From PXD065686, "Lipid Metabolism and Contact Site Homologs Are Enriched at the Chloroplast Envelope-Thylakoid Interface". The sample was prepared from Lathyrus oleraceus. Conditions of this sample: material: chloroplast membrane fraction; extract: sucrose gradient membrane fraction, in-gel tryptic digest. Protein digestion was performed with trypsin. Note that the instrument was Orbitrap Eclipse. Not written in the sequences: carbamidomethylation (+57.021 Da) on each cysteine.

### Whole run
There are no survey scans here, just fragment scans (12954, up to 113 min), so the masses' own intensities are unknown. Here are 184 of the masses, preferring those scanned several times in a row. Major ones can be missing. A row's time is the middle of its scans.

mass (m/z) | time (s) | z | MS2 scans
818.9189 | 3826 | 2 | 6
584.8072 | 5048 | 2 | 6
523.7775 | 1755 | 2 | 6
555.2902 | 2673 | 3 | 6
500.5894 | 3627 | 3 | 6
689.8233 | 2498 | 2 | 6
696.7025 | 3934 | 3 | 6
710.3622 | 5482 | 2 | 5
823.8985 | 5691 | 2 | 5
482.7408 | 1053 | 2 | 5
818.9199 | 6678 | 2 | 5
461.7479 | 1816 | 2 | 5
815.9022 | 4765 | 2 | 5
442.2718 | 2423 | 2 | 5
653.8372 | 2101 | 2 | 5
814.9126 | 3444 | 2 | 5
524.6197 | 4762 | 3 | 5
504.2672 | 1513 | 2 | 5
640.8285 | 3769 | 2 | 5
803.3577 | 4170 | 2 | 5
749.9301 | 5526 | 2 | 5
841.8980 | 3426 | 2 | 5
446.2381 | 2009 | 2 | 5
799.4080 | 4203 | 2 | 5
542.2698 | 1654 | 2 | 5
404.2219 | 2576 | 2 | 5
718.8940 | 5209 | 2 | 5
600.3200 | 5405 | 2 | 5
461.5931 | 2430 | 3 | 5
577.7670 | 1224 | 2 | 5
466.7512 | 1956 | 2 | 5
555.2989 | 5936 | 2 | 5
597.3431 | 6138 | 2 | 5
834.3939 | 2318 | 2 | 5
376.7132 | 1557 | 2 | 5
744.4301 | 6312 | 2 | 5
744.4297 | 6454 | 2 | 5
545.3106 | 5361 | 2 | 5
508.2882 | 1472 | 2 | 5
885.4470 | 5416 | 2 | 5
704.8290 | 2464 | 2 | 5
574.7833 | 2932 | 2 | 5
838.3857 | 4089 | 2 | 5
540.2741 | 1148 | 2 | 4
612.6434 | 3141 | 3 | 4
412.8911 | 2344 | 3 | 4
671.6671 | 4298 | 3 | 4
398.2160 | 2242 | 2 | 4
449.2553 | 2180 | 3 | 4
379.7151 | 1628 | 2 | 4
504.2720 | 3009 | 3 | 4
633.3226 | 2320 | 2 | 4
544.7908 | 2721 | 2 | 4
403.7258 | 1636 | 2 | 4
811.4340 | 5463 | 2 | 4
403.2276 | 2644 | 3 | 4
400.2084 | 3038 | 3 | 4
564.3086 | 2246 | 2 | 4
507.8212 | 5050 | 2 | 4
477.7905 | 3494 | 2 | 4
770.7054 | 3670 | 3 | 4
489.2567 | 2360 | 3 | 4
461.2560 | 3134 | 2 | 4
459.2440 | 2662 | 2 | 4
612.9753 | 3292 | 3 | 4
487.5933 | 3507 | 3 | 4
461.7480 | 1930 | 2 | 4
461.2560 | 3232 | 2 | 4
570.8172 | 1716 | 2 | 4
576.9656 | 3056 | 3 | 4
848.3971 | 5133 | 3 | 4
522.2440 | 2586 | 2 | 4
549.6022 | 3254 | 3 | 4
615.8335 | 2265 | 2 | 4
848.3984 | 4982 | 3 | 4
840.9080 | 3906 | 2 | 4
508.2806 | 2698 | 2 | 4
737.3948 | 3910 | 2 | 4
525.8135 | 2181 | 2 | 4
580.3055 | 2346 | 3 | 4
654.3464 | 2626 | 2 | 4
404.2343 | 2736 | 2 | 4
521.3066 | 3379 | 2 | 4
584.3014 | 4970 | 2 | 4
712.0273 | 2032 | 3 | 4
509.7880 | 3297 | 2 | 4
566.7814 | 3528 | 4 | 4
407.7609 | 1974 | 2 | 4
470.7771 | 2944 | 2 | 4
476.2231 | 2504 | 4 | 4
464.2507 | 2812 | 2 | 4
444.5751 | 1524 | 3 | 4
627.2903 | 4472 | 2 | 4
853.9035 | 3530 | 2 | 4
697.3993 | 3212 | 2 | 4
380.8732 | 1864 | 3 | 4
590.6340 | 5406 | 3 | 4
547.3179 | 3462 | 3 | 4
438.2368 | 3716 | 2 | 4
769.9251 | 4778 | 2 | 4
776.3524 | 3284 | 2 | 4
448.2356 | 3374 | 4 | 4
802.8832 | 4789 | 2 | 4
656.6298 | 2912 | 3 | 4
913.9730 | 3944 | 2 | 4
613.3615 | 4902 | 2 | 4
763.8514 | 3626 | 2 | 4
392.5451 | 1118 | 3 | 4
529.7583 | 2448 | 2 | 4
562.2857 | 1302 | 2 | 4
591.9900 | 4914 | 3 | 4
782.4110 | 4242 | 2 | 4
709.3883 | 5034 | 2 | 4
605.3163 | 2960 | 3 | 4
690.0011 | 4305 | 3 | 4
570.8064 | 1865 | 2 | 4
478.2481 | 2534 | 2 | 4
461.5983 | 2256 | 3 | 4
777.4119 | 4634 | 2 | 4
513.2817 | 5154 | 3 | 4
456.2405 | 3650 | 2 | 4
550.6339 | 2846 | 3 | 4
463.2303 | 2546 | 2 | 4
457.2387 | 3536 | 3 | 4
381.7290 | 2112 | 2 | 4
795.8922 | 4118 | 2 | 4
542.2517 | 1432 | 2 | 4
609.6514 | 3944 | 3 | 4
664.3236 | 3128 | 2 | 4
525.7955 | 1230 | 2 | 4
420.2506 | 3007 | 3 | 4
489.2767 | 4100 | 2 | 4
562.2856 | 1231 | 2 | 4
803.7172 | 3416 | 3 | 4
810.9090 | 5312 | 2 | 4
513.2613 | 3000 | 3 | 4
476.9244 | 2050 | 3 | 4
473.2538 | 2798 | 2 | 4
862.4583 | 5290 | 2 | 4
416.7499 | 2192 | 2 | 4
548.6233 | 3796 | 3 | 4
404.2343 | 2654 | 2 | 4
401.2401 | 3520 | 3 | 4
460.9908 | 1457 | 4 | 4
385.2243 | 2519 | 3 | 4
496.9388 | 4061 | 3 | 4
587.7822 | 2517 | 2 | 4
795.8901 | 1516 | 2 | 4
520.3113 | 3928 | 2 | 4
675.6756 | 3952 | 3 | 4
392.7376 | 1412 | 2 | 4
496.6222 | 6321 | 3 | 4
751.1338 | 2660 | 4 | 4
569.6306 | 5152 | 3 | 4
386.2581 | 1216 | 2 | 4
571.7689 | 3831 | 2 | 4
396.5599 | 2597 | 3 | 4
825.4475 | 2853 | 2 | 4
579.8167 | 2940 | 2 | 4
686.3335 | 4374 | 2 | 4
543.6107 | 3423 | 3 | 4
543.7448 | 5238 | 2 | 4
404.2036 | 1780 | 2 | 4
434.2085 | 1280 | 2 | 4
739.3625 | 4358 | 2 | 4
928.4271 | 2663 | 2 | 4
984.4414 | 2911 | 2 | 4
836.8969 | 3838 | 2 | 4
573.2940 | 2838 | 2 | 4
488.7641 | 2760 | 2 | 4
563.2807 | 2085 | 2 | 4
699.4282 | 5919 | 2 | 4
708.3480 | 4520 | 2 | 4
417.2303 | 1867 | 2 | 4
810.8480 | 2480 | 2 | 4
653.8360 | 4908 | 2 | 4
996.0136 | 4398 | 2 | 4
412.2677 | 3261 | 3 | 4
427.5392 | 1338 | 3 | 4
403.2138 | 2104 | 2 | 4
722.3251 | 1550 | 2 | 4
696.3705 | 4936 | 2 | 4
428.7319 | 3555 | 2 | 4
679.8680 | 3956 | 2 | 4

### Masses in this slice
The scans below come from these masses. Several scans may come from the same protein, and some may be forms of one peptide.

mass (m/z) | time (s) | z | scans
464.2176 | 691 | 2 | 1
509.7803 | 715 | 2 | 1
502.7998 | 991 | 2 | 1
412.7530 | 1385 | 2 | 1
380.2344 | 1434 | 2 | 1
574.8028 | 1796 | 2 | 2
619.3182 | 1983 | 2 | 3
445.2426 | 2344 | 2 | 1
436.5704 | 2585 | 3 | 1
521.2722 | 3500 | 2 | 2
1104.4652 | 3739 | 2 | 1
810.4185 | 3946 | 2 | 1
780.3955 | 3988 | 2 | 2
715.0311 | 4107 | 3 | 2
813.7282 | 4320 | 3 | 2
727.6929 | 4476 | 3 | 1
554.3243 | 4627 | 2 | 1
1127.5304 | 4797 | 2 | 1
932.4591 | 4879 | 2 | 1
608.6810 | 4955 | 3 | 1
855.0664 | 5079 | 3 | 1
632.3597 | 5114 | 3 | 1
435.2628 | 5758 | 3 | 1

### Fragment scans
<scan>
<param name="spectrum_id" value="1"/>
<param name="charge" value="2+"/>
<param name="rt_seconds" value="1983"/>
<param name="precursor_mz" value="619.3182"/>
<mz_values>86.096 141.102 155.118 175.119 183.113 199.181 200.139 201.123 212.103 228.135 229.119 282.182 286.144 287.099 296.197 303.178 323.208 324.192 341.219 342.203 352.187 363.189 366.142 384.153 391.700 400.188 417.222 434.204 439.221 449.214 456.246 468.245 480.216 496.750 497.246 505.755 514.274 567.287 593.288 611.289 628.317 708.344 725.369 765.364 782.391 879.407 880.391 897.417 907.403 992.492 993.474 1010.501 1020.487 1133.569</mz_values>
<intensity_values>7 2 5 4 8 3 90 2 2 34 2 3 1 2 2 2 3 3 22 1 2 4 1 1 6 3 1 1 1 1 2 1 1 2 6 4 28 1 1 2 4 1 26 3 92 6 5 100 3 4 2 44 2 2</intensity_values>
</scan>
Shortlist: {"NLIDGPNPNQR": "99%"}
Protein: Translocase of chloroplast 34 (TOC34, Q41009)
Marked peaks:
y1: 175.119
y2: 303.178
y3: 417.222
y4: 514.274
y5: 628.317
y6: 725.369
y6++: 363.189
y7: 782.391
y7++: 391.700
y8: 897.417
y8++: 449.214
y9: 1010.501
y9++: 505.755
b2: 228.135
b3: 341.219
b4: 456.246
y4-NH3: 497.246
y5-NH3: 611.289
y6-NH3: 708.344
y7-NH3: 765.364
y8-H2O: 879.407
y8-NH3: 880.391
y9-H2O: 992.492
y9-NH3: 993.474
y9-H2O++: 496.750
b3-H2O: 323.208
b3-NH3: 324.192
b4-NH3: 439.221
a2: 200.139
int(ID-CO): 201.123
int(PN): 212.103
int(ID): 229.119
int(LID): 342.203
int(DGPN): 384.153
imm(L/I): 86.096

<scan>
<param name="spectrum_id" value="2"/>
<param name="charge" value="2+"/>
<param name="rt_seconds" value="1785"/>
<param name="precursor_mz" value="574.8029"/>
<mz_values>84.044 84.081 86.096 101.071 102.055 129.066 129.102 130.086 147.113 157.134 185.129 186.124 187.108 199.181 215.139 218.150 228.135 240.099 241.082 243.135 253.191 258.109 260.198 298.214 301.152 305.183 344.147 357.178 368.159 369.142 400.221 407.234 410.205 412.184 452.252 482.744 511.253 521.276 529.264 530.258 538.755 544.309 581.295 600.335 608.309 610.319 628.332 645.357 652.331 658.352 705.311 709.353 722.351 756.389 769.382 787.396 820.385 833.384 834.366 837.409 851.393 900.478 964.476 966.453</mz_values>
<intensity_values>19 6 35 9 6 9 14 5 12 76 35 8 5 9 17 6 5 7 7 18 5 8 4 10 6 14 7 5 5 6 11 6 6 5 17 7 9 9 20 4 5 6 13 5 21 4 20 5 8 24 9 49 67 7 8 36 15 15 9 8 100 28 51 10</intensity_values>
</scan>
Shortlist: {"ALIENSNM[+15.9949]IK": "99%"}
Protein: Homogentisate phytyltransferase 2 (KIW84_062457, A0A9D4W552)
Marked peaks:
y1: 147.113
y2: 260.198
y3: 407.234
y4: 521.276
y5: 608.309
y6: 722.351
y7: 851.393
y8: 964.476
y8++: 482.744
b2: 185.129
b3: 298.214
b6: 628.332
y1-H2O: 129.102
y1-NH3: 130.086
y5-CH4SO: 544.309
y6-CH4SO: 658.352
y7-CH4SO: 787.396
y7-H2O: 833.384
y7-NH3: 834.366
y8-CH4SO: 900.478
b6-H2O: 610.319
a2: 157.134
a6: 600.335
int(IE-CO): 215.139
int(IE): 243.135
int(IEN): 357.178
imm(E-H2O): 84.044
imm(K-NH3): 84.081
imm(L/I): 86.096
imm(E): 102.055

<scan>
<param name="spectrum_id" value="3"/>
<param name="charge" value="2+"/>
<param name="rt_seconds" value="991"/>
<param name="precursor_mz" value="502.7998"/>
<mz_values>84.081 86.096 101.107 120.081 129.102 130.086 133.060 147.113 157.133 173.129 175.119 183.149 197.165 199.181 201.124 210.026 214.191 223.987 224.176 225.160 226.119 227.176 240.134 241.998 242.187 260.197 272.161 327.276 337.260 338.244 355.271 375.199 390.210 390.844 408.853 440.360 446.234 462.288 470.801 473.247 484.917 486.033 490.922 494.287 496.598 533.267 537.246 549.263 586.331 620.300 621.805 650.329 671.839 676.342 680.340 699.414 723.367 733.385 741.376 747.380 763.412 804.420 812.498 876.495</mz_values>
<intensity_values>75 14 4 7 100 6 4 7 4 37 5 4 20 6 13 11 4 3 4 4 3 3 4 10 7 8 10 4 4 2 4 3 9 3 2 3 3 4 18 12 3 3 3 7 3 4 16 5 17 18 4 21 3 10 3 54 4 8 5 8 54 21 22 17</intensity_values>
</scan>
Shortlist: {"KILIM[+15.9949]GGTR": "99%"}
Protein: Chloroplast stem-loop binding protein of 41 kDa b (KIW84_030679, A0A9D4XT18)
Marked peaks:
y1: 175.119
y4: 390.210
y5: 537.246
y6: 650.329
y7: 763.412
y8: 876.495
b2: 242.187
b3: 355.271
y5-CH4SO: 473.247
y6-CH4SO: 586.331
y7-CH4SO: 699.414
y8-CH4SO: 812.498
b2-H2O: 224.176
b2-NH3: 225.160
b3-H2O: 337.260
b3-NH3: 338.244
a1: 101.107
a2: 214.191
a3: 327.276
parent-CH4SO++: 470.801
parent-NH3++: 494.287
imm(K-NH3): 84.081
imm(L/I): 86.096

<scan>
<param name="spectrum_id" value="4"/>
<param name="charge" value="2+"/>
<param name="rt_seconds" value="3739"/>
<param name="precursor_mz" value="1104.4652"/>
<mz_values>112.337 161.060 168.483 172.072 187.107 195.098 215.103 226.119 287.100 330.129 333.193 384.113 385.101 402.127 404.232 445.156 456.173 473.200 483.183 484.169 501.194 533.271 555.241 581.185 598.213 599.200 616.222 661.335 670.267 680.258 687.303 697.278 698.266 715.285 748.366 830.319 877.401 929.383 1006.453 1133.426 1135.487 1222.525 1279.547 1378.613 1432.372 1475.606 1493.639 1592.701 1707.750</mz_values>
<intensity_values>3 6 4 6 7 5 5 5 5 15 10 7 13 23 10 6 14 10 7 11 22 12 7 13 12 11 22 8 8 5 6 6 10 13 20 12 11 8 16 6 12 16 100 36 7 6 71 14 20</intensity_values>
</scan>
Shortlist: {"GNDDVDVDVGSEEESQEAWK": "99%"}
Protein: Protein FATTY ACID EXPORT 3, chloroplastic (KIW84_033921, A0A9D4XY60)
Marked peaks:
y2: 333.193
y3: 404.232
y4: 533.271
y5: 661.335
y6: 748.366
y7: 877.401
y8: 1006.453
y9: 1135.487
y10: 1222.525
y11: 1279.547
y12: 1378.613
y13: 1493.639
y14: 1592.701
y15: 1707.750
b2: 172.072
b3: 287.100
b4: 402.127
b5: 501.194
b6: 616.222
b7: 715.285
b8: 830.319
b9: 929.383
b4-H2O: 384.113
b4-NH3: 385.101
b5-H2O: 483.183
b5-NH3: 484.169
b6-H2O: 598.213
b6-NH3: 599.200
b7-H2O: 697.278
b7-NH3: 698.266
a5: 473.200
int(DV-CO): 187.107
int(DV): 215.103
int(DDV): 330.129
int(DDVD): 445.156

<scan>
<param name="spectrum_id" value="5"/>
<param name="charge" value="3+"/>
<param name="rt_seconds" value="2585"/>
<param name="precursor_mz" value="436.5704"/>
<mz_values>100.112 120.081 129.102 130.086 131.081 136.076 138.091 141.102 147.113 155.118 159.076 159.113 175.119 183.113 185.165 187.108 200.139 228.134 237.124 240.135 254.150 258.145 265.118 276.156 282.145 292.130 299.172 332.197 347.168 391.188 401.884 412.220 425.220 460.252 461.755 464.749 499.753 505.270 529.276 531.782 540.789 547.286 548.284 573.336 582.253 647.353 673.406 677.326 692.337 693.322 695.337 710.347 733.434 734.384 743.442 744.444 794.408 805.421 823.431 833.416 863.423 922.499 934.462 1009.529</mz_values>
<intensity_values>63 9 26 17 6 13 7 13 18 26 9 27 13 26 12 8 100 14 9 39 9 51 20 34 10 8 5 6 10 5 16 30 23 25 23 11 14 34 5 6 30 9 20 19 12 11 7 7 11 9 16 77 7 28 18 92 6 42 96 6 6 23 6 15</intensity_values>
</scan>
Shortlist: {"NLASVIYRDEK": "99%"}
Protein: Protein hhl1 (KIW84_052824, A0A9D4WT78)
Marked peaks:
y1: 147.113
y2: 276.156
y4: 547.286
y5: 710.347
y6: 823.431
y6++: 412.220
y7: 922.499
y7++: 461.755
y8: 1009.529
y8++: 505.270
y9++: 540.789
b2: 228.134
b3: 299.172
y1-H2O: 129.102
y1-NH3: 130.086
y2-H2O: 258.145
y4-H2O: 529.276
y5-H2O: 692.337
y5-NH3: 693.322
y5-NH3++: 347.168
y6-H2O: 805.421
y9-H2O++: 531.782
b3-NH3: 282.145
a2: 200.139
int(AS-CO): 131.081
int(AS): 159.076
int(SV-CO): 159.113
int(SV): 187.108
int(IYRD): 548.284
imm(Y): 136.076

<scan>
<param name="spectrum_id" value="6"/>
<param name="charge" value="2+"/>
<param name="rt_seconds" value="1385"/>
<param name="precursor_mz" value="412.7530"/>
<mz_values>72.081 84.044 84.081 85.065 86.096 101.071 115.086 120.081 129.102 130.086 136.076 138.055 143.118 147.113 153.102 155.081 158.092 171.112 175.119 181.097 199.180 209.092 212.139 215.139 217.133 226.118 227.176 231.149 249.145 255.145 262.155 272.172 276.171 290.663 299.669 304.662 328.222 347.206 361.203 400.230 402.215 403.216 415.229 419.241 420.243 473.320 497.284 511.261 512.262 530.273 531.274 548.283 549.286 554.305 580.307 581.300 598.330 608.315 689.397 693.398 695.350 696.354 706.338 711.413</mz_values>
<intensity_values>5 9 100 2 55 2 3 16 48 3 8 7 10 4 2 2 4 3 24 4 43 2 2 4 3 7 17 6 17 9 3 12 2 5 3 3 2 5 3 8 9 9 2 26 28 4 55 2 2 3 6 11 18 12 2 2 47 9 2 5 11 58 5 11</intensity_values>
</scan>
Shortlist: {"LLTPQPR": "99%"}
Protein: 5-formyltetrahydrofolate cyclo-ligase-like protein COG0212 (KIW84_012589, A0A9D5BIC3)
Marked peaks:
y1: 175.119
y2: 272.172
y3: 400.230
y4: 497.284
y4++: 249.145
y5: 598.330
y5++: 299.669
y6: 711.413
b2: 227.176
b3: 328.222
y1-NH3: 158.092
y2-NH3: 255.145
y5-NH3: 581.300
y5-H2O++: 290.663
y6-H2O: 693.398
y6-H2O++: 347.206
a2: 199.180
int(LT): 215.139
int(PQ): 226.118
imm(Q-NH3): 84.044
imm(L/I): 86.096
imm(Q): 101.071

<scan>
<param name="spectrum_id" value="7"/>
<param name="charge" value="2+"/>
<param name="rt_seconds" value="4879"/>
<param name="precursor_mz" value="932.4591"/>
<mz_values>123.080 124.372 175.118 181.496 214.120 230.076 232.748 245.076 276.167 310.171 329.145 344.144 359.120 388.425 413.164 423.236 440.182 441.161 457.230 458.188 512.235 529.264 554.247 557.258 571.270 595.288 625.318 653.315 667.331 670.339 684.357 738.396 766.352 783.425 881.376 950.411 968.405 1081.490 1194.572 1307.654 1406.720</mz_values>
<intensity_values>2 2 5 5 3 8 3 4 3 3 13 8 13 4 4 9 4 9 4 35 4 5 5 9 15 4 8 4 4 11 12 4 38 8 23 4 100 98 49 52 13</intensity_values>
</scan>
Shortlist: {"VNDEVLLLSDGNGDFTR": "99%"}
Protein: Glutaredoxin-dependent peroxiredoxin (KIW84_031438, A0A9D5AXF8)
Marked peaks:
y1: 175.118
y2: 276.167
y3: 423.236
y5: 595.288
y7: 766.352
y8: 881.376
y9: 968.405
y10: 1081.490
y11: 1194.572
y12: 1307.654
y13: 1406.720
b2: 214.120
b3: 329.145
b4: 458.188
b5: 557.258
b6: 670.339
b7: 783.425
b4-H2O: 440.182
b4-NH3: 441.161
b6-NH3: 653.315
a5: 529.264
int(ND): 230.076
int(DE): 245.076
int(DEV): 344.144
int(NDE): 359.120
int(DEVL): 457.230

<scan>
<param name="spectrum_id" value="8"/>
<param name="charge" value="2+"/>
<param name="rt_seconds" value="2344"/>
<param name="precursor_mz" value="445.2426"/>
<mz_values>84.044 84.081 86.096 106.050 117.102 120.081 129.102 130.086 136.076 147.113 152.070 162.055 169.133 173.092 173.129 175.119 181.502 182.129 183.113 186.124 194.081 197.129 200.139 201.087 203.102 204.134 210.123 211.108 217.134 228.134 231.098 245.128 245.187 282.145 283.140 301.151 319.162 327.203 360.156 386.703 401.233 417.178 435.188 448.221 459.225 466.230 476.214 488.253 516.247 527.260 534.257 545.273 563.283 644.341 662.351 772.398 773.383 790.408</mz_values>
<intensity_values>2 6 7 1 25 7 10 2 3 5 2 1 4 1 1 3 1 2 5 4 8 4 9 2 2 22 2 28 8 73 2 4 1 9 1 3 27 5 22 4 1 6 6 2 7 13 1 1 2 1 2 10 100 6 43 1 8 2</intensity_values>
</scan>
Shortlist: {"VQVPFDGK": "99%"}
Protein: Translation initiation factor IF-2, chloroplastic (KIW84_010146, A0A9D4YJ53)
Marked peaks:
y1: 147.113
y2: 204.134
y3: 319.162
y4: 466.230
y5: 563.283
y5++: 282.145
y6: 662.351
y7: 790.408
b2: 228.134
b3: 327.203
y1-H2O: 129.102
y1-NH3: 130.086
y2-H2O: 186.124
y3-H2O: 301.151
y4-H2O: 448.221
y5-H2O: 545.273
y6-H2O: 644.341
y7-H2O: 772.398
y7-NH3: 773.383
y7-H2O++: 386.703
b2-H2O: 210.123
b2-NH3: 211.108
a2: 200.139
int(VP-CO): 169.133
int(VP): 197.129
int(PF-CO): 217.134
int(PF): 245.128
int(PFD): 360.156
int(PFDG): 417.178
int(VPFD): 459.225
imm(Q-NH3): 84.044
imm(K-NH3): 84.081
imm(F): 120.081

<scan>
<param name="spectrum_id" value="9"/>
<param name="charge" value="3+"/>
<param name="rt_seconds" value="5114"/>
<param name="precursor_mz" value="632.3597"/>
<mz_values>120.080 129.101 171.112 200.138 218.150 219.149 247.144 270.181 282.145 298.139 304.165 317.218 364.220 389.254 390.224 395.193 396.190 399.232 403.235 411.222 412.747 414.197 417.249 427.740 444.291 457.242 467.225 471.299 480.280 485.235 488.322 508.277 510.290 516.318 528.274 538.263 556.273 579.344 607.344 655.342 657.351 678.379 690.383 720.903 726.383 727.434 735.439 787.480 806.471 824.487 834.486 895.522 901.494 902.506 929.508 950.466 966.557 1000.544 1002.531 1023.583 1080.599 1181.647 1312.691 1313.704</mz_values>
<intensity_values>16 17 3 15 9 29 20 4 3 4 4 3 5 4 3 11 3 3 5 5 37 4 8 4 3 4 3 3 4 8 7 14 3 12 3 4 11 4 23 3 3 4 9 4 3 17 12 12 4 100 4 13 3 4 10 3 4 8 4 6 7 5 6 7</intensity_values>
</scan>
Shortlist: {"VFVGLPTTGGAAPPAEIVKA": "99%"}
Protein: Mitochondrial phosphate carrier protein 3 (KIW84_033143, A0A9D5AZK3)
Marked peaks:
y2: 218.150
y3: 317.218
y7: 727.434
y7++: 364.220
y8: 824.487
y8++: 412.747
y9: 895.522
y10: 966.557
y11: 1023.583
y12: 1080.599
y13: 1181.647
y15++: 690.383
b2: 247.144
b4: 403.235
b5: 516.318
b10: 929.508
b11: 1000.544
y2-H2O: 200.138
y8-H2O: 806.471
a2: 219.149
a5: 488.322
int(GL): 171.112
int(VGL): 270.181
int(PAE): 298.139
int(FVG): 304.165
int(PPAE): 395.193
int(PAEI): 411.222
int(PTTGG): 414.197
int(FVGL): 417.249
int(PTTGGA): 485.235
int(PPAEI): 508.277
int(PAEIV): 510.290
int(PPAEIV): 607.344
imm(F): 120.080

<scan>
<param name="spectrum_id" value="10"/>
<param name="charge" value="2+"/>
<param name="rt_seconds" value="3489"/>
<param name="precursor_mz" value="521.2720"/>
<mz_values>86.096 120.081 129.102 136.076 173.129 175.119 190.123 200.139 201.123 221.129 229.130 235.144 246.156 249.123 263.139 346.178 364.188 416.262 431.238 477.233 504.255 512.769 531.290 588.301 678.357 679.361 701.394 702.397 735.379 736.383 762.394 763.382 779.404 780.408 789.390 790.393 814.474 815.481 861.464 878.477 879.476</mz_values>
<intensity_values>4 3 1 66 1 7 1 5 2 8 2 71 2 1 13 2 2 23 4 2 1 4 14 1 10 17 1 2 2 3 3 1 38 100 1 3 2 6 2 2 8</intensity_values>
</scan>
Shortlist: {"YVTFDGLAR": "99%"}
Protein: Chloroplast stem-loop binding protein of 41 kDa b (KIW84_030679, A0A9D4XT18)
Marked peaks:
y1: 175.119
y2: 246.156
y4: 416.262
y5: 531.290
y6: 678.357
y7: 779.404
y8: 878.477
b2: 263.139
b3: 364.188
y2-NH3: 229.130
b3-H2O: 346.178
a2: 235.144
int(VT-CO): 173.129
int(VT): 201.123
int(TF-CO): 221.129
int(TF): 249.123
imm(L/I): 86.096
imm(F): 120.081
imm(Y): 136.076

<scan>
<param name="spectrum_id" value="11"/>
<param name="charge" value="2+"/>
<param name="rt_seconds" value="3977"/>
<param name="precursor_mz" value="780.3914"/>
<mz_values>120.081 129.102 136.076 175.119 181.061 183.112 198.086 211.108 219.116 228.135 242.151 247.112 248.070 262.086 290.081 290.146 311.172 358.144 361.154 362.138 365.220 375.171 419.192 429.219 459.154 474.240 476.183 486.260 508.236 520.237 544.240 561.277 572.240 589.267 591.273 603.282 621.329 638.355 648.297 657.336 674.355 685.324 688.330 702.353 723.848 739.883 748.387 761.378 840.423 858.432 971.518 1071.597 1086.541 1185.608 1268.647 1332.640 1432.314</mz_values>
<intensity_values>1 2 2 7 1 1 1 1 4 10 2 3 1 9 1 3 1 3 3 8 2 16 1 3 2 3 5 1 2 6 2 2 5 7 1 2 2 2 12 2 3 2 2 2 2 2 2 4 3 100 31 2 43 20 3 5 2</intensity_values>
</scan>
Shortlist: {"INM[+15.9949]VDLPLGATEDR": "99%"}
Protein: Mg-protoporphyrin IX chelatase (ChlI, G9FRT5)
Marked peaks:
y1: 175.119
y2: 290.146
y3: 419.192
y4: 520.237
y5: 591.273
y6: 648.297
y7: 761.378
y8: 858.432
y9: 971.518
y9++: 486.260
y10: 1086.541
y11: 1185.608
y12: 1332.640
y13++: 723.848
b2: 228.135
b3: 375.171
b4: 474.240
b5: 589.267
b6: 702.353
y8-H2O: 840.423
y12-CH4SO: 1268.647
b2-NH3: 211.108
b3-CH4SO: 311.172
b3-NH3: 358.144
b5-NH3: 572.240
b6-CH4SO: 638.355
b6-NH3: 685.324
a6: 674.355
int(M[+15.9949]V-CO): 219.116
int(LGA): 242.151
int(M[+15.9949]V): 247.112
int(NM[+15.9949]): 262.086
int(NM[+15.9949]V): 361.154
int(M[+15.9949]VD): 362.138
int(NM[+15.9949]VD): 476.183

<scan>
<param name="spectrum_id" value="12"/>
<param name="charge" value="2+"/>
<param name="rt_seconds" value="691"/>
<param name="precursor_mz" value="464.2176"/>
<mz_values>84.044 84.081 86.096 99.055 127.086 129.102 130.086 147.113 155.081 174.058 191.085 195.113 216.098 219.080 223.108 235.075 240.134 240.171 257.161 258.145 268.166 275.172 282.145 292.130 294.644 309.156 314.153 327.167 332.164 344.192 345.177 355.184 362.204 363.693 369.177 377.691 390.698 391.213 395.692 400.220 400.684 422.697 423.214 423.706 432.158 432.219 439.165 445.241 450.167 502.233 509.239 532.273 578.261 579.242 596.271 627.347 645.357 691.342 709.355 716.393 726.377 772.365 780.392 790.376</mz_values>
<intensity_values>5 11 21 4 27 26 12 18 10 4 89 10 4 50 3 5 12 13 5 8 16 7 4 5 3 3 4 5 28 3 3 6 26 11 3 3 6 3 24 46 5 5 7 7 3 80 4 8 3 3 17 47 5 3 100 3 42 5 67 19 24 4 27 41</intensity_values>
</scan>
Shortlist: {"M[+15.9949]ALSM[+15.9949]SQK": "99%"}
Protein: Protein FATTY ACID EXPORT 2, chloroplastic (KIW84_040727, A0A9D5AQ56)
Marked peaks:
y1: 147.113
y2: 275.172
y3: 362.204
y4: 509.239
y5: 596.271
y6: 709.355
y6++: 355.184
y7: 780.392
y7++: 390.698
b2: 219.080
b3: 332.164
y1-H2O: 129.102
y1-NH3: 130.086
y2-H2O: 257.161
y2-NH3: 258.145
y3-H2O: 344.192
y3-NH3: 345.177
y4-CH4SO: 445.241
y5-CH4SO: 532.273
y5-H2O: 578.261
y5-NH3: 579.242
y6-CH4SO: 645.357
y6-H2O: 691.342
y7-CH4SO: 716.393
b2-CH4SO: 155.081
b3-CH4SO: 268.166
b3-H2O: 314.153
b5-CH4SO: 502.233
a2: 191.085
parent-CH4SO++: 432.219
int(SQ): 216.098
int(SM[+15.9949]): 235.075
int(SM[+15.9949]SQ): 450.167
imm(Q-NH3): 84.044
imm(K-NH3): 84.081
imm(L/I): 86.096

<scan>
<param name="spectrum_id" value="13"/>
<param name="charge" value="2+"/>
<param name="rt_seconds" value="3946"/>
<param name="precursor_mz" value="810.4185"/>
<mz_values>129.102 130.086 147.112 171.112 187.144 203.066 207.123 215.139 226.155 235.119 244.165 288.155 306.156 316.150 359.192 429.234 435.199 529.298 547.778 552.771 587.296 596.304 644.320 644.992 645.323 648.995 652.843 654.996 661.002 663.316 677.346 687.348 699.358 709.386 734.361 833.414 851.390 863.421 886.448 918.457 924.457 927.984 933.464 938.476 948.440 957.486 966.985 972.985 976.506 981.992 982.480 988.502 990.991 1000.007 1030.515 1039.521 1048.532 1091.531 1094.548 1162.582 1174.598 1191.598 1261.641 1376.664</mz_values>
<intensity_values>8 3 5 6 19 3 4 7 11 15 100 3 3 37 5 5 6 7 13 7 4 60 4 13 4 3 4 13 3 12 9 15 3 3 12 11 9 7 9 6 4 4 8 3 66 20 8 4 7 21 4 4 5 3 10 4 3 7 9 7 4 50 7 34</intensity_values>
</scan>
Shortlist: {"SDLLPHAEIDAVDPK": "99%"}
Protein: Chloroplast stem-loop binding protein of 41 kDa b (KIW84_030679, A0A9D4XT18)
Marked peaks:
y1: 147.112
y2: 244.165
y3: 359.192
y5: 529.298
y6: 644.320
y8: 886.448
y9: 957.486
y10: 1094.548
y10++: 547.778
y11: 1191.598
y11++: 596.304
y12++: 652.843
y13++: 709.386
b2: 203.066
b3: 316.150
b4: 429.234
b8: 863.421
b9: 976.506
b10: 1091.531
b11: 1162.582
b12: 1261.641
b13: 1376.664
y1-H2O: 129.102
y1-NH3: 130.086
y2-H2O: 226.155
y11-H2O++: 587.296
a3: 288.155
int(AV): 171.112
int(PH-CO): 207.123
int(PH): 235.119
int(PHA): 306.156
int(PHAE): 435.199

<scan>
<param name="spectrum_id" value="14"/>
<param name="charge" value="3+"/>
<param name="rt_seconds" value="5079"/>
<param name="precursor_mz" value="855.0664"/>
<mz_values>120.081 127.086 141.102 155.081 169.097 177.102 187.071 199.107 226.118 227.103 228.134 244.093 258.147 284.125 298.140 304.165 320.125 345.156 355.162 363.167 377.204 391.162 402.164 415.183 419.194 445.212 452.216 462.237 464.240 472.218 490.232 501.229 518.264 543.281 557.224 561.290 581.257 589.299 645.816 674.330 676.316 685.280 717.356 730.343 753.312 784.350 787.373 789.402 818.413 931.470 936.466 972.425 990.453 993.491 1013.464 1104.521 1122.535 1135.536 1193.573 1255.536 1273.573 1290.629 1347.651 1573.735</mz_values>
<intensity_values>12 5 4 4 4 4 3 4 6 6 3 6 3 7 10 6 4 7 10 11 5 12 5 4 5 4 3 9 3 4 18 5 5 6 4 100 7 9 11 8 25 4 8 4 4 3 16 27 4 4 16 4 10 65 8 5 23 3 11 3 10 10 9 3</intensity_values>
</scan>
Shortlist: {"ADGFVVQTGDPEGPAEGFIDPSTEK": "99%"}
Protein: peptidylprolyl isomerase (KIW84_011487, A0A9D5BF26)
Marked peaks:
y3: 377.204
y4: 464.240
y5: 561.290
y6: 676.316
y7: 789.402
y8: 936.466
y9: 993.491
y10: 1122.535
y11: 1193.573
y12: 1290.629
y12++: 645.816
y13: 1347.651
y13++: 674.330
y15: 1573.735
y15++: 787.373
b2: 187.071
b3: 244.093
b4: 391.162
b5: 490.232
b6: 589.299
b7: 717.356
b8: 818.413
b10: 990.453
b13: 1273.573
y2-H2O: 258.147
y5-H2O: 543.281
y10-H2O: 1104.521
y14-NH3++: 730.343
b5-H2O: 472.218
a4: 363.167
a5: 462.237
int(GP-CO): 127.086
int(PA-CO): 141.102
int(GP): 155.081
int(PA): 169.097
int(PE-CO): 199.107
int(GPA): 226.118
int(PE): 227.103
int(VQ): 228.134
int(PEG): 284.125
int(PAE): 298.140
int(GFV): 304.165
int(DGF): 320.125
int(EGPA): 355.162
int(QTGD): 402.164
int(PSTE): 415.183
int(DGFV): 419.194
int(PEGPA): 452.216
int(PEGPAE): 581.257
imm(F): 120.081

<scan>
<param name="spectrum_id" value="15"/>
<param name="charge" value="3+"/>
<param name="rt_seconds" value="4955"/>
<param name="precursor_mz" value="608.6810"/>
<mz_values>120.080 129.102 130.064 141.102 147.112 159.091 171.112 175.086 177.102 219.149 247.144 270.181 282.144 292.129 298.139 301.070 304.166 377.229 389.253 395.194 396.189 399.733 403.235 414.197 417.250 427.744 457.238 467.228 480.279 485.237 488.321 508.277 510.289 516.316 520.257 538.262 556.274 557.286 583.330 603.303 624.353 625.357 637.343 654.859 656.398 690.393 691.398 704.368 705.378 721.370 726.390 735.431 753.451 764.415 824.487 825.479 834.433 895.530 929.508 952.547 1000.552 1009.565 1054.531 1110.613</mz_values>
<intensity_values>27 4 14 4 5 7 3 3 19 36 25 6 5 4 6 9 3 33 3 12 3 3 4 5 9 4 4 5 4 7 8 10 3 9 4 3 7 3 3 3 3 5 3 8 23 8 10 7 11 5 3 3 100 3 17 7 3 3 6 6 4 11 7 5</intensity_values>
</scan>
Relative to scan 9, the neutral mass is about 71.04 Da lighter. Recurring here: that scan's b2, b4, b5, b10 and b11. Shifted by that mass, divided by the ion's charge: scan 9's y2 to 147.112 (y1 here), y7 to 656.398 (y6 here), y8 to 753.451 (y7 here), y8++ to 377.229 (y7++ here), y9 to 824.487 (y8 here).
Shortlist: {"VFVGLPTTGGAAPPAEIVK": "99%"}
Protein: Mitochondrial phosphate carrier protein 3 (KIW84_033143, A0A9D5AZK3)
Marked peaks:
y1: 147.112
y6: 656.398
y7: 753.451
y7++: 377.229
y8: 824.487
y9: 895.530
y10: 952.547
y11: 1009.565
y12: 1110.613
y14++: 654.859
b2: 247.144
b4: 403.235
b5: 516.316
b10: 929.508
b11: 1000.552
y1-H2O: 129.102
a2: 219.149
a5: 488.321
int(GL): 171.112
int(VGL): 270.181
int(PAE): 298.139
int(FVG): 304.166
int(PPAE): 395.194
int(PTTGG): 414.197
int(FVGL): 417.250
int(PTTGGA): 485.237
int(PPAEI): 508.277
int(PAEIV): 510.289
imm(F): 120.080

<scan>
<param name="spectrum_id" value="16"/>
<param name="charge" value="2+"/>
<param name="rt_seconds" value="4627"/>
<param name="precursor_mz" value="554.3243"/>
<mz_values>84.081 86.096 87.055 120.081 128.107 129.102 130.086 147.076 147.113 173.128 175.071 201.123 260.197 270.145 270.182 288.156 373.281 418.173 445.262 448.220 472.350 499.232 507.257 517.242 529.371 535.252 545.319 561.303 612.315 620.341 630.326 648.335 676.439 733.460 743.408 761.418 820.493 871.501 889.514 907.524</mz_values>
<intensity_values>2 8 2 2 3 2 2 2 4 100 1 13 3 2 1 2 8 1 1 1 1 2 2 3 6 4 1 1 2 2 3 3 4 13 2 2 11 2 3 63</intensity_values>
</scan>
Shortlist: {"SISSGFGVLLK": "99%"}
Protein: Mitochondrial phosphate carrier protein 3 (KIW84_033143, A0A9D5AZK3)
Marked peaks:
y1: 147.113
y2: 260.197
y3: 373.281
y4: 472.350
y5: 529.371
y6: 676.439
y7: 733.460
y8: 820.493
y9: 907.524
b2: 201.123
b3: 288.156
y1-H2O: 129.102
y1-NH3: 130.086
y9-H2O: 889.514
y9-H2O++: 445.262
b3-H2O: 270.145
a2: 173.128
parent-H2O++: 545.319
int(SS-CO): 147.076
int(SS): 175.071
int(GVL): 270.182
imm(K-NH3): 84.081
imm(L/I): 86.096
imm(F): 120.081

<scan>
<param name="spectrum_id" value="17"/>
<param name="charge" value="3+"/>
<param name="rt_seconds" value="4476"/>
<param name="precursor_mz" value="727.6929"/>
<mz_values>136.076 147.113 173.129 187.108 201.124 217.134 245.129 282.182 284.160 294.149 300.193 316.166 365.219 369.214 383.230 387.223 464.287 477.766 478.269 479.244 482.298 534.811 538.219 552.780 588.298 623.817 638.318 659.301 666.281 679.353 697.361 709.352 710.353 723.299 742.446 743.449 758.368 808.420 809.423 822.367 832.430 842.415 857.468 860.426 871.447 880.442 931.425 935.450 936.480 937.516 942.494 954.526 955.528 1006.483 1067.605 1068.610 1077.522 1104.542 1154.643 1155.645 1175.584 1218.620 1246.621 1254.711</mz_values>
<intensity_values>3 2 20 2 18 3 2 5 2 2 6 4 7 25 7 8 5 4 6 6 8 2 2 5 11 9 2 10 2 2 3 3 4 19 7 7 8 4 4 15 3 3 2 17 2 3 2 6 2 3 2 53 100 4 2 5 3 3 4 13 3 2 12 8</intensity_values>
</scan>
Shortlist: {"ESQRPVYPFAAIVGQDEM[+15.9949]K": "99%"}
Protein: Mg-protoporphyrin IX chelatase (ChlI, G9FRT5)
Marked peaks:
y1: 147.113
y2: 294.149
y4: 538.219
y5: 666.281
y6: 723.299
y7: 822.367
y8: 935.450
y9: 1006.483
y10: 1077.522
b6: 697.361
b7: 860.426
b8++: 479.244
b9: 1104.542
b9++: 552.780
b10: 1175.584
b10++: 588.298
b11: 1246.621
b11++: 623.817
y6-CH4SO: 659.301
y7-CH4SO: 758.368
y9-CH4SO: 942.494
b6-H2O: 679.353
b7-H2O: 842.415
a7: 832.430
int(PFA): 316.166
imm(Y): 136.076

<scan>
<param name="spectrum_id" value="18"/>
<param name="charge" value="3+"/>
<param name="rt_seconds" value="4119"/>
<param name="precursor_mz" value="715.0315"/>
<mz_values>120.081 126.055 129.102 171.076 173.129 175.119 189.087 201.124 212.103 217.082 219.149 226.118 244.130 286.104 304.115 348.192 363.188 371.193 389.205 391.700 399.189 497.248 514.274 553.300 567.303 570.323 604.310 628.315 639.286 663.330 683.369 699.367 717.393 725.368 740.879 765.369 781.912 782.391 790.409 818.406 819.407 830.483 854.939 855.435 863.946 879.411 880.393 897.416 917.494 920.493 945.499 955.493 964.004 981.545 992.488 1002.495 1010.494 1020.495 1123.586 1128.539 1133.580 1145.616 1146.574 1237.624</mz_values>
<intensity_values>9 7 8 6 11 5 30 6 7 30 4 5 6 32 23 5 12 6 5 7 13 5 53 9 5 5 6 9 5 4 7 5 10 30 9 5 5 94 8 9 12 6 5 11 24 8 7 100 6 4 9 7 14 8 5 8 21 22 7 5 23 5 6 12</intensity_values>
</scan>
Relative to scan 1, the neutral mass is about 905.45 Da heavier. Recurring here: scan 1's y4, y5, y6, y6++, y7, y7++, y8 and y9. Shifted by that mass: that scan's b2 to 1133.580 (b10 here).
Shortlist: {"SESIFVDKNLIDGPNPNQR": "99%"}
Protein: Translocase of chloroplast 34 (TOC34, Q41009)
Marked peaks:
y1: 175.119
y4: 514.274
y5: 628.315
y6: 725.368
y6++: 363.188
y7: 782.391
y7++: 391.700
y8: 897.416
y9: 1010.494
y10: 1123.586
y11: 1237.624
y12++: 683.369
y13++: 740.879
y14++: 790.409
y16++: 920.493
y17++: 964.004
b2: 217.082
b3: 304.115
b6: 663.330
b9: 1020.495
b10: 1133.580
b10++: 567.303
b16++: 863.946
y4-NH3: 497.248
y7-NH3: 765.369
y8-H2O: 879.411
y8-NH3: 880.393
y9-H2O: 992.488
y17-NH3++: 955.493
b3-H2O: 286.104
b4-H2O: 399.189
b9-H2O: 1002.495
b16-H2O++: 854.939
a2: 189.087
int(SI-CO): 173.129
int(SI): 201.124
int(PN): 212.103
int(DK): 244.130
int(SIF): 348.192
imm(F): 120.081

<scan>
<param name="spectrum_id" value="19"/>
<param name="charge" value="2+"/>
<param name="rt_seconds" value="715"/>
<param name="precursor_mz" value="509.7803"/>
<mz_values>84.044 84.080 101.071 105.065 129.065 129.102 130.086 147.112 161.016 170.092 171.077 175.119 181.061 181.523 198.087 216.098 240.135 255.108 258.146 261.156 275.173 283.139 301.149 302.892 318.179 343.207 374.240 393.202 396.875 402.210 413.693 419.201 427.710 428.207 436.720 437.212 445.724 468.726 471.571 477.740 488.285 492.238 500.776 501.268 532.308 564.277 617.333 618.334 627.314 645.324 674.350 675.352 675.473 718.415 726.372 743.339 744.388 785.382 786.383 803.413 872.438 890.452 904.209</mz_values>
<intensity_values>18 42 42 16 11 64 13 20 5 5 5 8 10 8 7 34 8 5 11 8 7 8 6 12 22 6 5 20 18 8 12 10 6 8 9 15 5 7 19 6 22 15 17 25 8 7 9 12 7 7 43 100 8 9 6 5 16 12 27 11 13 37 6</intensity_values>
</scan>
Shortlist: {"KGDSVASVQK": "99%"}
Protein: Translation initiation factor IF-2, chloroplastic (KIW84_010146, A0A9D4YJ53)
Marked peaks:
y1: 147.112
y2: 275.173
y3: 374.240
y5: 532.308
y7: 718.415
y9: 890.452
y9++: 445.724
b3: 301.149
b7: 645.324
b8: 744.388
b9: 872.438
b9++: 436.720
y1-H2O: 129.102
y1-NH3: 130.086
y2-NH3: 258.146
y9-NH3++: 437.212
b3-H2O: 283.139
b7-H2O: 627.314
b8-H2O: 726.372
b9-NH3++: 428.207
parent-H2O++: 500.776
parent-NH3++: 501.268
imm(Q-NH3): 84.044
imm(K-NH3): 84.080
imm(Q): 101.071

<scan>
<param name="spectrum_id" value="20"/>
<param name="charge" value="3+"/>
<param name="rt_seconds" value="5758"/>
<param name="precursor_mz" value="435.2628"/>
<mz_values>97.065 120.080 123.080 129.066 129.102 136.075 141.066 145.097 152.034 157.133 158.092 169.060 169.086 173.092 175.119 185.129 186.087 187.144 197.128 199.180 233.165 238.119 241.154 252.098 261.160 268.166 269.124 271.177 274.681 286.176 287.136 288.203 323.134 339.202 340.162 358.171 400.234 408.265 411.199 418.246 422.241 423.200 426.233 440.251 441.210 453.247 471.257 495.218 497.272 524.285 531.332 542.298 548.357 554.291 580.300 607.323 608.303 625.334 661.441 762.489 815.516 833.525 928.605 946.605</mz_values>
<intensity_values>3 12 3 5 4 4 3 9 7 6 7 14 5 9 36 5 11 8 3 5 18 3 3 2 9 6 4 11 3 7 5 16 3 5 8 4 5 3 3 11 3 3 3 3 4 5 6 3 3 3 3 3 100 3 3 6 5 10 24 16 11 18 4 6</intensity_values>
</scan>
Shortlist: {"GQTAIATILFLR": "99%"}
Protein: Protein FATTY ACID EXPORT 3, chloroplastic (KIW84_033921, A0A9D4XY60)
Marked peaks:
y1: 175.119
y2: 288.203
y4: 548.357
y4++: 274.681
y5: 661.441
y6: 762.489
y7: 833.525
y8: 946.605
b2: 186.087
b3: 287.136
b4: 358.171
b5: 471.257
b6: 542.298
y2-NH3: 271.177
y3-NH3: 418.246
y4-NH3: 531.332
y7-H2O: 815.516
y7-H2O++: 408.265
y8-H2O: 928.605
b2-NH3: 169.060
b3-H2O: 269.124
b4-H2O: 340.162
b5-H2O: 453.247
b6-H2O: 524.285
b7-H2O: 625.334
a2: 158.092
int(TA-CO): 145.097
int(AI-CO): 157.133
int(TA): 173.092
int(AI): 185.129
int(LF-CO): 233.165
int(LF): 261.160
int(TAI-H2O): 268.166
int(TAI): 286.176
imm(F): 120.080

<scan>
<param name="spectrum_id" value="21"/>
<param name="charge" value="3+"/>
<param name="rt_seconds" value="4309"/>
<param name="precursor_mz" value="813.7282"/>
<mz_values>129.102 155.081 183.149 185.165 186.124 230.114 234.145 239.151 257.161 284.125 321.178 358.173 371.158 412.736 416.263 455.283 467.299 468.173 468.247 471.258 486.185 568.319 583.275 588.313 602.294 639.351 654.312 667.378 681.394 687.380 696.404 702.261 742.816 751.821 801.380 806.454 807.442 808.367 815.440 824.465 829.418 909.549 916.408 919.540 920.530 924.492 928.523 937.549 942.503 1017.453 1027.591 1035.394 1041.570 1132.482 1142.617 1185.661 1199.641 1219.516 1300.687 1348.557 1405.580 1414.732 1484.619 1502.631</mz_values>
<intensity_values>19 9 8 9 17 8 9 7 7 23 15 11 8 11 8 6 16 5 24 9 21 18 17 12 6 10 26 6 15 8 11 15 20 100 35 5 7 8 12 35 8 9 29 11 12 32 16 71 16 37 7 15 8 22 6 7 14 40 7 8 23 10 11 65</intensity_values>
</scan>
Shortlist: {"GKAPITQQLPGESDTDFADFSSK": "99%"}
Protein: Chloroplast stem-loop binding protein of 41 kDa b (KIW84_030679, A0A9D4XT18)
Marked peaks:
y2: 234.145
y3: 321.178
y4: 468.247
y5: 583.275
y6: 654.312
y7: 801.380
y8: 916.408
y9: 1017.453
y10: 1132.482
y11: 1219.516
y12: 1348.557
y13: 1405.580
y14: 1502.631
y14++: 751.821
y15++: 808.367
b2: 186.124
b3: 257.161
b5: 467.299
b7: 696.404
b8: 824.465
b8++: 412.736
b9: 937.549
y1-H2O: 129.102
y14-H2O: 1484.619
y14-H2O++: 742.816
b3-H2O: 239.151
b8-H2O: 806.454
b8-NH3: 807.442
b9-H2O: 919.540
b9-NH3: 920.530
a9: 909.549
int(PG): 155.081
int(TQ): 230.114
int(PGE): 284.125
int(TQQ): 358.173
int(PGES): 371.158
int(ITQQ): 471.258
int(PGESD): 486.185
int(PITQQL): 681.394

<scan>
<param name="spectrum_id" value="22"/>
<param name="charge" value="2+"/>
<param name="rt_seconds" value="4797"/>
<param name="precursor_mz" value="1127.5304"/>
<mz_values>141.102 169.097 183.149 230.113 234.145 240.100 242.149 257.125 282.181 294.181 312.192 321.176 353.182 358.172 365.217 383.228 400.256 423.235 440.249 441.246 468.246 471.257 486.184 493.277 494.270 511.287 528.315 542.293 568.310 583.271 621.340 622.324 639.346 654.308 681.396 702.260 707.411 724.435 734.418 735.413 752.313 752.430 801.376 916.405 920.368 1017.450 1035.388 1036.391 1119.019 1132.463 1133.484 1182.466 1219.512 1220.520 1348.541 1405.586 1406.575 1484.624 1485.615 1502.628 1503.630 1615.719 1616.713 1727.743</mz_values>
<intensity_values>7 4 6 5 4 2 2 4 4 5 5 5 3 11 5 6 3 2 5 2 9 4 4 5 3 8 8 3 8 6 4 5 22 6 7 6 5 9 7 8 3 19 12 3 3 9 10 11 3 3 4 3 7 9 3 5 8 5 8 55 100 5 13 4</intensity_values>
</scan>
Against scan 21, the neutral mass is about 185.12 Da lighter. Recurring here: that scan's y6, y7, y8, y9, y11, y12, y13 and y14. Moved by the same mass: that scan's b5 to 282.181 (b3 here), b7 to 511.287 (b5 here), b8 to 639.346 (b6 here), b9 to 752.430 (b7 here).
Shortlist: {"APITQQLPGESDTDFADFSSK": "99%"}
Protein: Chloroplast stem-loop binding protein of 41 kDa b (KIW84_030679, A0A9D4XT18)
Marked peaks:
y2: 234.145
y3: 321.176
y4: 468.246
y5: 583.271
y6: 654.308
y7: 801.376
y8: 916.405
y9: 1017.450
y11: 1219.512
y12: 1348.541
y13: 1405.586
y14: 1502.628
y15: 1615.719
b2: 169.097
b3: 282.181
b4: 383.228
b5: 511.287
b6: 639.346
b7: 752.430
y14-H2O: 1484.624
b4-H2O: 365.217
b5-H2O: 493.277
b6-H2O: 621.340
b6-NH3: 622.324
b7-H2O: 734.418
a2: 141.102
a7: 724.435
parent-NH3++: 1119.019
int(TQ): 230.113
int(QL): 242.149
int(QQ): 257.125
int(PIT-H2O): 294.181
int(PIT): 312.192
int(TQQ): 358.172
int(PITQ): 440.249
int(ITQQ): 471.257
int(PGESD): 486.184
int(PITQQ): 568.310
int(PITQQL): 681.396
y11 isotope: 1220.520
y14-H2O isotope: 1485.615

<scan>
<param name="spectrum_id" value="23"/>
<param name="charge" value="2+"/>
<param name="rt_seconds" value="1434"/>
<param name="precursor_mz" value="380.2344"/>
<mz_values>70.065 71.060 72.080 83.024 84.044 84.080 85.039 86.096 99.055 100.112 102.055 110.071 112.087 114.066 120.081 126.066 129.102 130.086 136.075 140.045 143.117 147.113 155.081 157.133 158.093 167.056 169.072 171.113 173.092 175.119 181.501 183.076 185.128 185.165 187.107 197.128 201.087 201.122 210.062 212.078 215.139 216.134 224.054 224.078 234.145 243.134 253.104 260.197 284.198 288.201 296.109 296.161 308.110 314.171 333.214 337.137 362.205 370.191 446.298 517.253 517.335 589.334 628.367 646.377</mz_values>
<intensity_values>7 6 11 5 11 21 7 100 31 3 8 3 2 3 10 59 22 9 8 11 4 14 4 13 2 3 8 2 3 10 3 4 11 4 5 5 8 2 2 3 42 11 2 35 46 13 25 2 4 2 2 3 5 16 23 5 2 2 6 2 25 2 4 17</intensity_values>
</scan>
Shortlist: {"LEALVSK": "99%"}
Protein: Uncharacterized protein (KIW84_058251, A0A9D5AP42)
Marked peaks:
y1: 147.113
y2: 234.145
y3: 333.214
y4: 446.298
y5: 517.335
y6: 646.377
b2: 243.134
b3: 314.171
y1-H2O: 129.102
y1-NH3: 130.086
y2-H2O: 216.134
y6-H2O: 628.367
b3-H2O: 296.161
a2: 215.139
int(AL-CO): 157.133
int(EA-CO): 173.092
int(EA-H2O): 183.076
int(AL): 185.128
int(VS): 187.107
int(EA): 201.087
int(ALV): 284.198
imm(V): 72.080
imm(E-H2O): 84.044
imm(K-NH3): 84.080
imm(L/I): 86.096
imm(E): 102.055

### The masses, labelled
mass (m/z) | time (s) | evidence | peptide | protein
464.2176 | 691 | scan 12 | M[+15.9949]ALSM[+15.9949]SQK | Protein FATTY ACID EXPORT 2, chloroplastic (A0A9D5AQ56)
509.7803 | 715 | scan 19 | KGDSVASVQK | Translation initiation factor IF-2, chloroplastic (A0A9D4YJ53)
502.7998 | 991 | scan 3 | KILIM[+15.9949]GGTR | Chloroplast stem-loop binding protein of 41 kDa b (A0A9D4XT18)
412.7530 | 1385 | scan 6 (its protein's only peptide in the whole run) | LLTPQPR | 5-formyltetrahydrofolate cyclo-ligase-like protein COG0212 (A0A9D5BIC3) (rests on one peptide)
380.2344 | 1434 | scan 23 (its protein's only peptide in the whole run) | LEALVSK | Uncharacterized protein (A0A9D5AP42) (rests on one peptide)
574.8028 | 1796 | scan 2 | ALIENSNM[+15.9949]IK | Homogentisate phytyltransferase 2 (A0A9D4W552)
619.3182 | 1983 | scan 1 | NLIDGPNPNQR | TOC34
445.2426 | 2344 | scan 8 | VQVPFDGK | Translation initiation factor IF-2, chloroplastic (A0A9D4YJ53)
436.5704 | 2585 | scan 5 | NLASVIYRDEK | Protein hhl1 (A0A9D4WT78)
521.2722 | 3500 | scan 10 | YVTFDGLAR | Chloroplast stem-loop binding protein of 41 kDa b (A0A9D4XT18)
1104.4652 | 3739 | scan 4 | GNDDVDVDVGSEEESQEAWK | Protein FATTY ACID EXPORT 3, chloroplastic (A0A9D4XY60)
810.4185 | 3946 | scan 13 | SDLLPHAEIDAVDPK | Chloroplast stem-loop binding protein of 41 kDa b (A0A9D4XT18)
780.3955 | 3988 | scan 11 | INM[+15.9949]VDLPLGATEDR | ChlI
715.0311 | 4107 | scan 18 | SESIFVDKNLIDGPNPNQR | TOC34
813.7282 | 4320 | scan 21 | GKAPITQQLPGESDTDFADFSSK | Chloroplast stem-loop binding protein of 41 kDa b (A0A9D4XT18)
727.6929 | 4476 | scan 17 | ESQRPVYPFAAIVGQDEM[+15.9949]K | ChlI
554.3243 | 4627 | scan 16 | SISSGFGVLLK | Mitochondrial phosphate carrier protein 3 (A0A9D5AZK3)
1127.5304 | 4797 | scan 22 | APITQQLPGESDTDFADFSSK | Chloroplast stem-loop binding protein of 41 kDa b (A0A9D4XT18)
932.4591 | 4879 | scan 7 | VNDEVLLLSDGNGDFTR | Glutaredoxin-dependent peroxiredoxin (A0A9D5AXF8)
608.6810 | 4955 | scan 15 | VFVGLPTTGGAAPPAEIVK | Mitochondrial phosphate carrier protein 3 (A0A9D5AZK3)
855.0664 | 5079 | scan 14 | ADGFVVQTGDPEGPAEGFIDPSTEK | peptidylprolyl isomerase (A0A9D5BF26)
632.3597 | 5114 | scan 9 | VFVGLPTTGGAAPPAEIVKA | Mitochondrial phosphate carrier protein 3 (A0A9D5AZK3)
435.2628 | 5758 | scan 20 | GQTAIATILFLR | Protein FATTY ACID EXPORT 3, chloroplastic (A0A9D4XY60)

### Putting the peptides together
- Scans 1 and 18: 2 peptides of Translocase of chloroplast 34 (TOC34, Q41009). These scans cover residues 247-265 of its 310 residues.
- Scans 3, 10, 13, 21 and 22: 5 peptides of Chloroplast stem-loop binding protein of 41 kDa b (KIW84_030679, A0A9D4XT18). These scans cover residues 55-63, 86-108, 170-184 and 278-286 of its 533 residues.
- Scans 4 and 20: 2 peptides of Protein FATTY ACID EXPORT 3, chloroplastic (KIW84_033921, A0A9D4XY60). These scans cover residues 73-92 and 250-261 of its 307 residues.
- Scans 8 and 19: 2 peptides of Translation initiation factor IF-2, chloroplastic (KIW84_010146, A0A9D4YJ53). These scans cover residues 215-224 and 539-546 of its 1022 residues.
- Scans 9, 15 and 16: 3 peptides of Mitochondrial phosphate carrier protein 3 (KIW84_033143, A0A9D5AZK3). These scans cover residues 109-119 and 346-365 of its 365 residues.
- Scans 11 and 17: 2 peptides of Mg-protoporphyrin IX chelatase (ChlI, G9FRT5). These scans cover residues 80-98 and 176-189 of its 422 residues.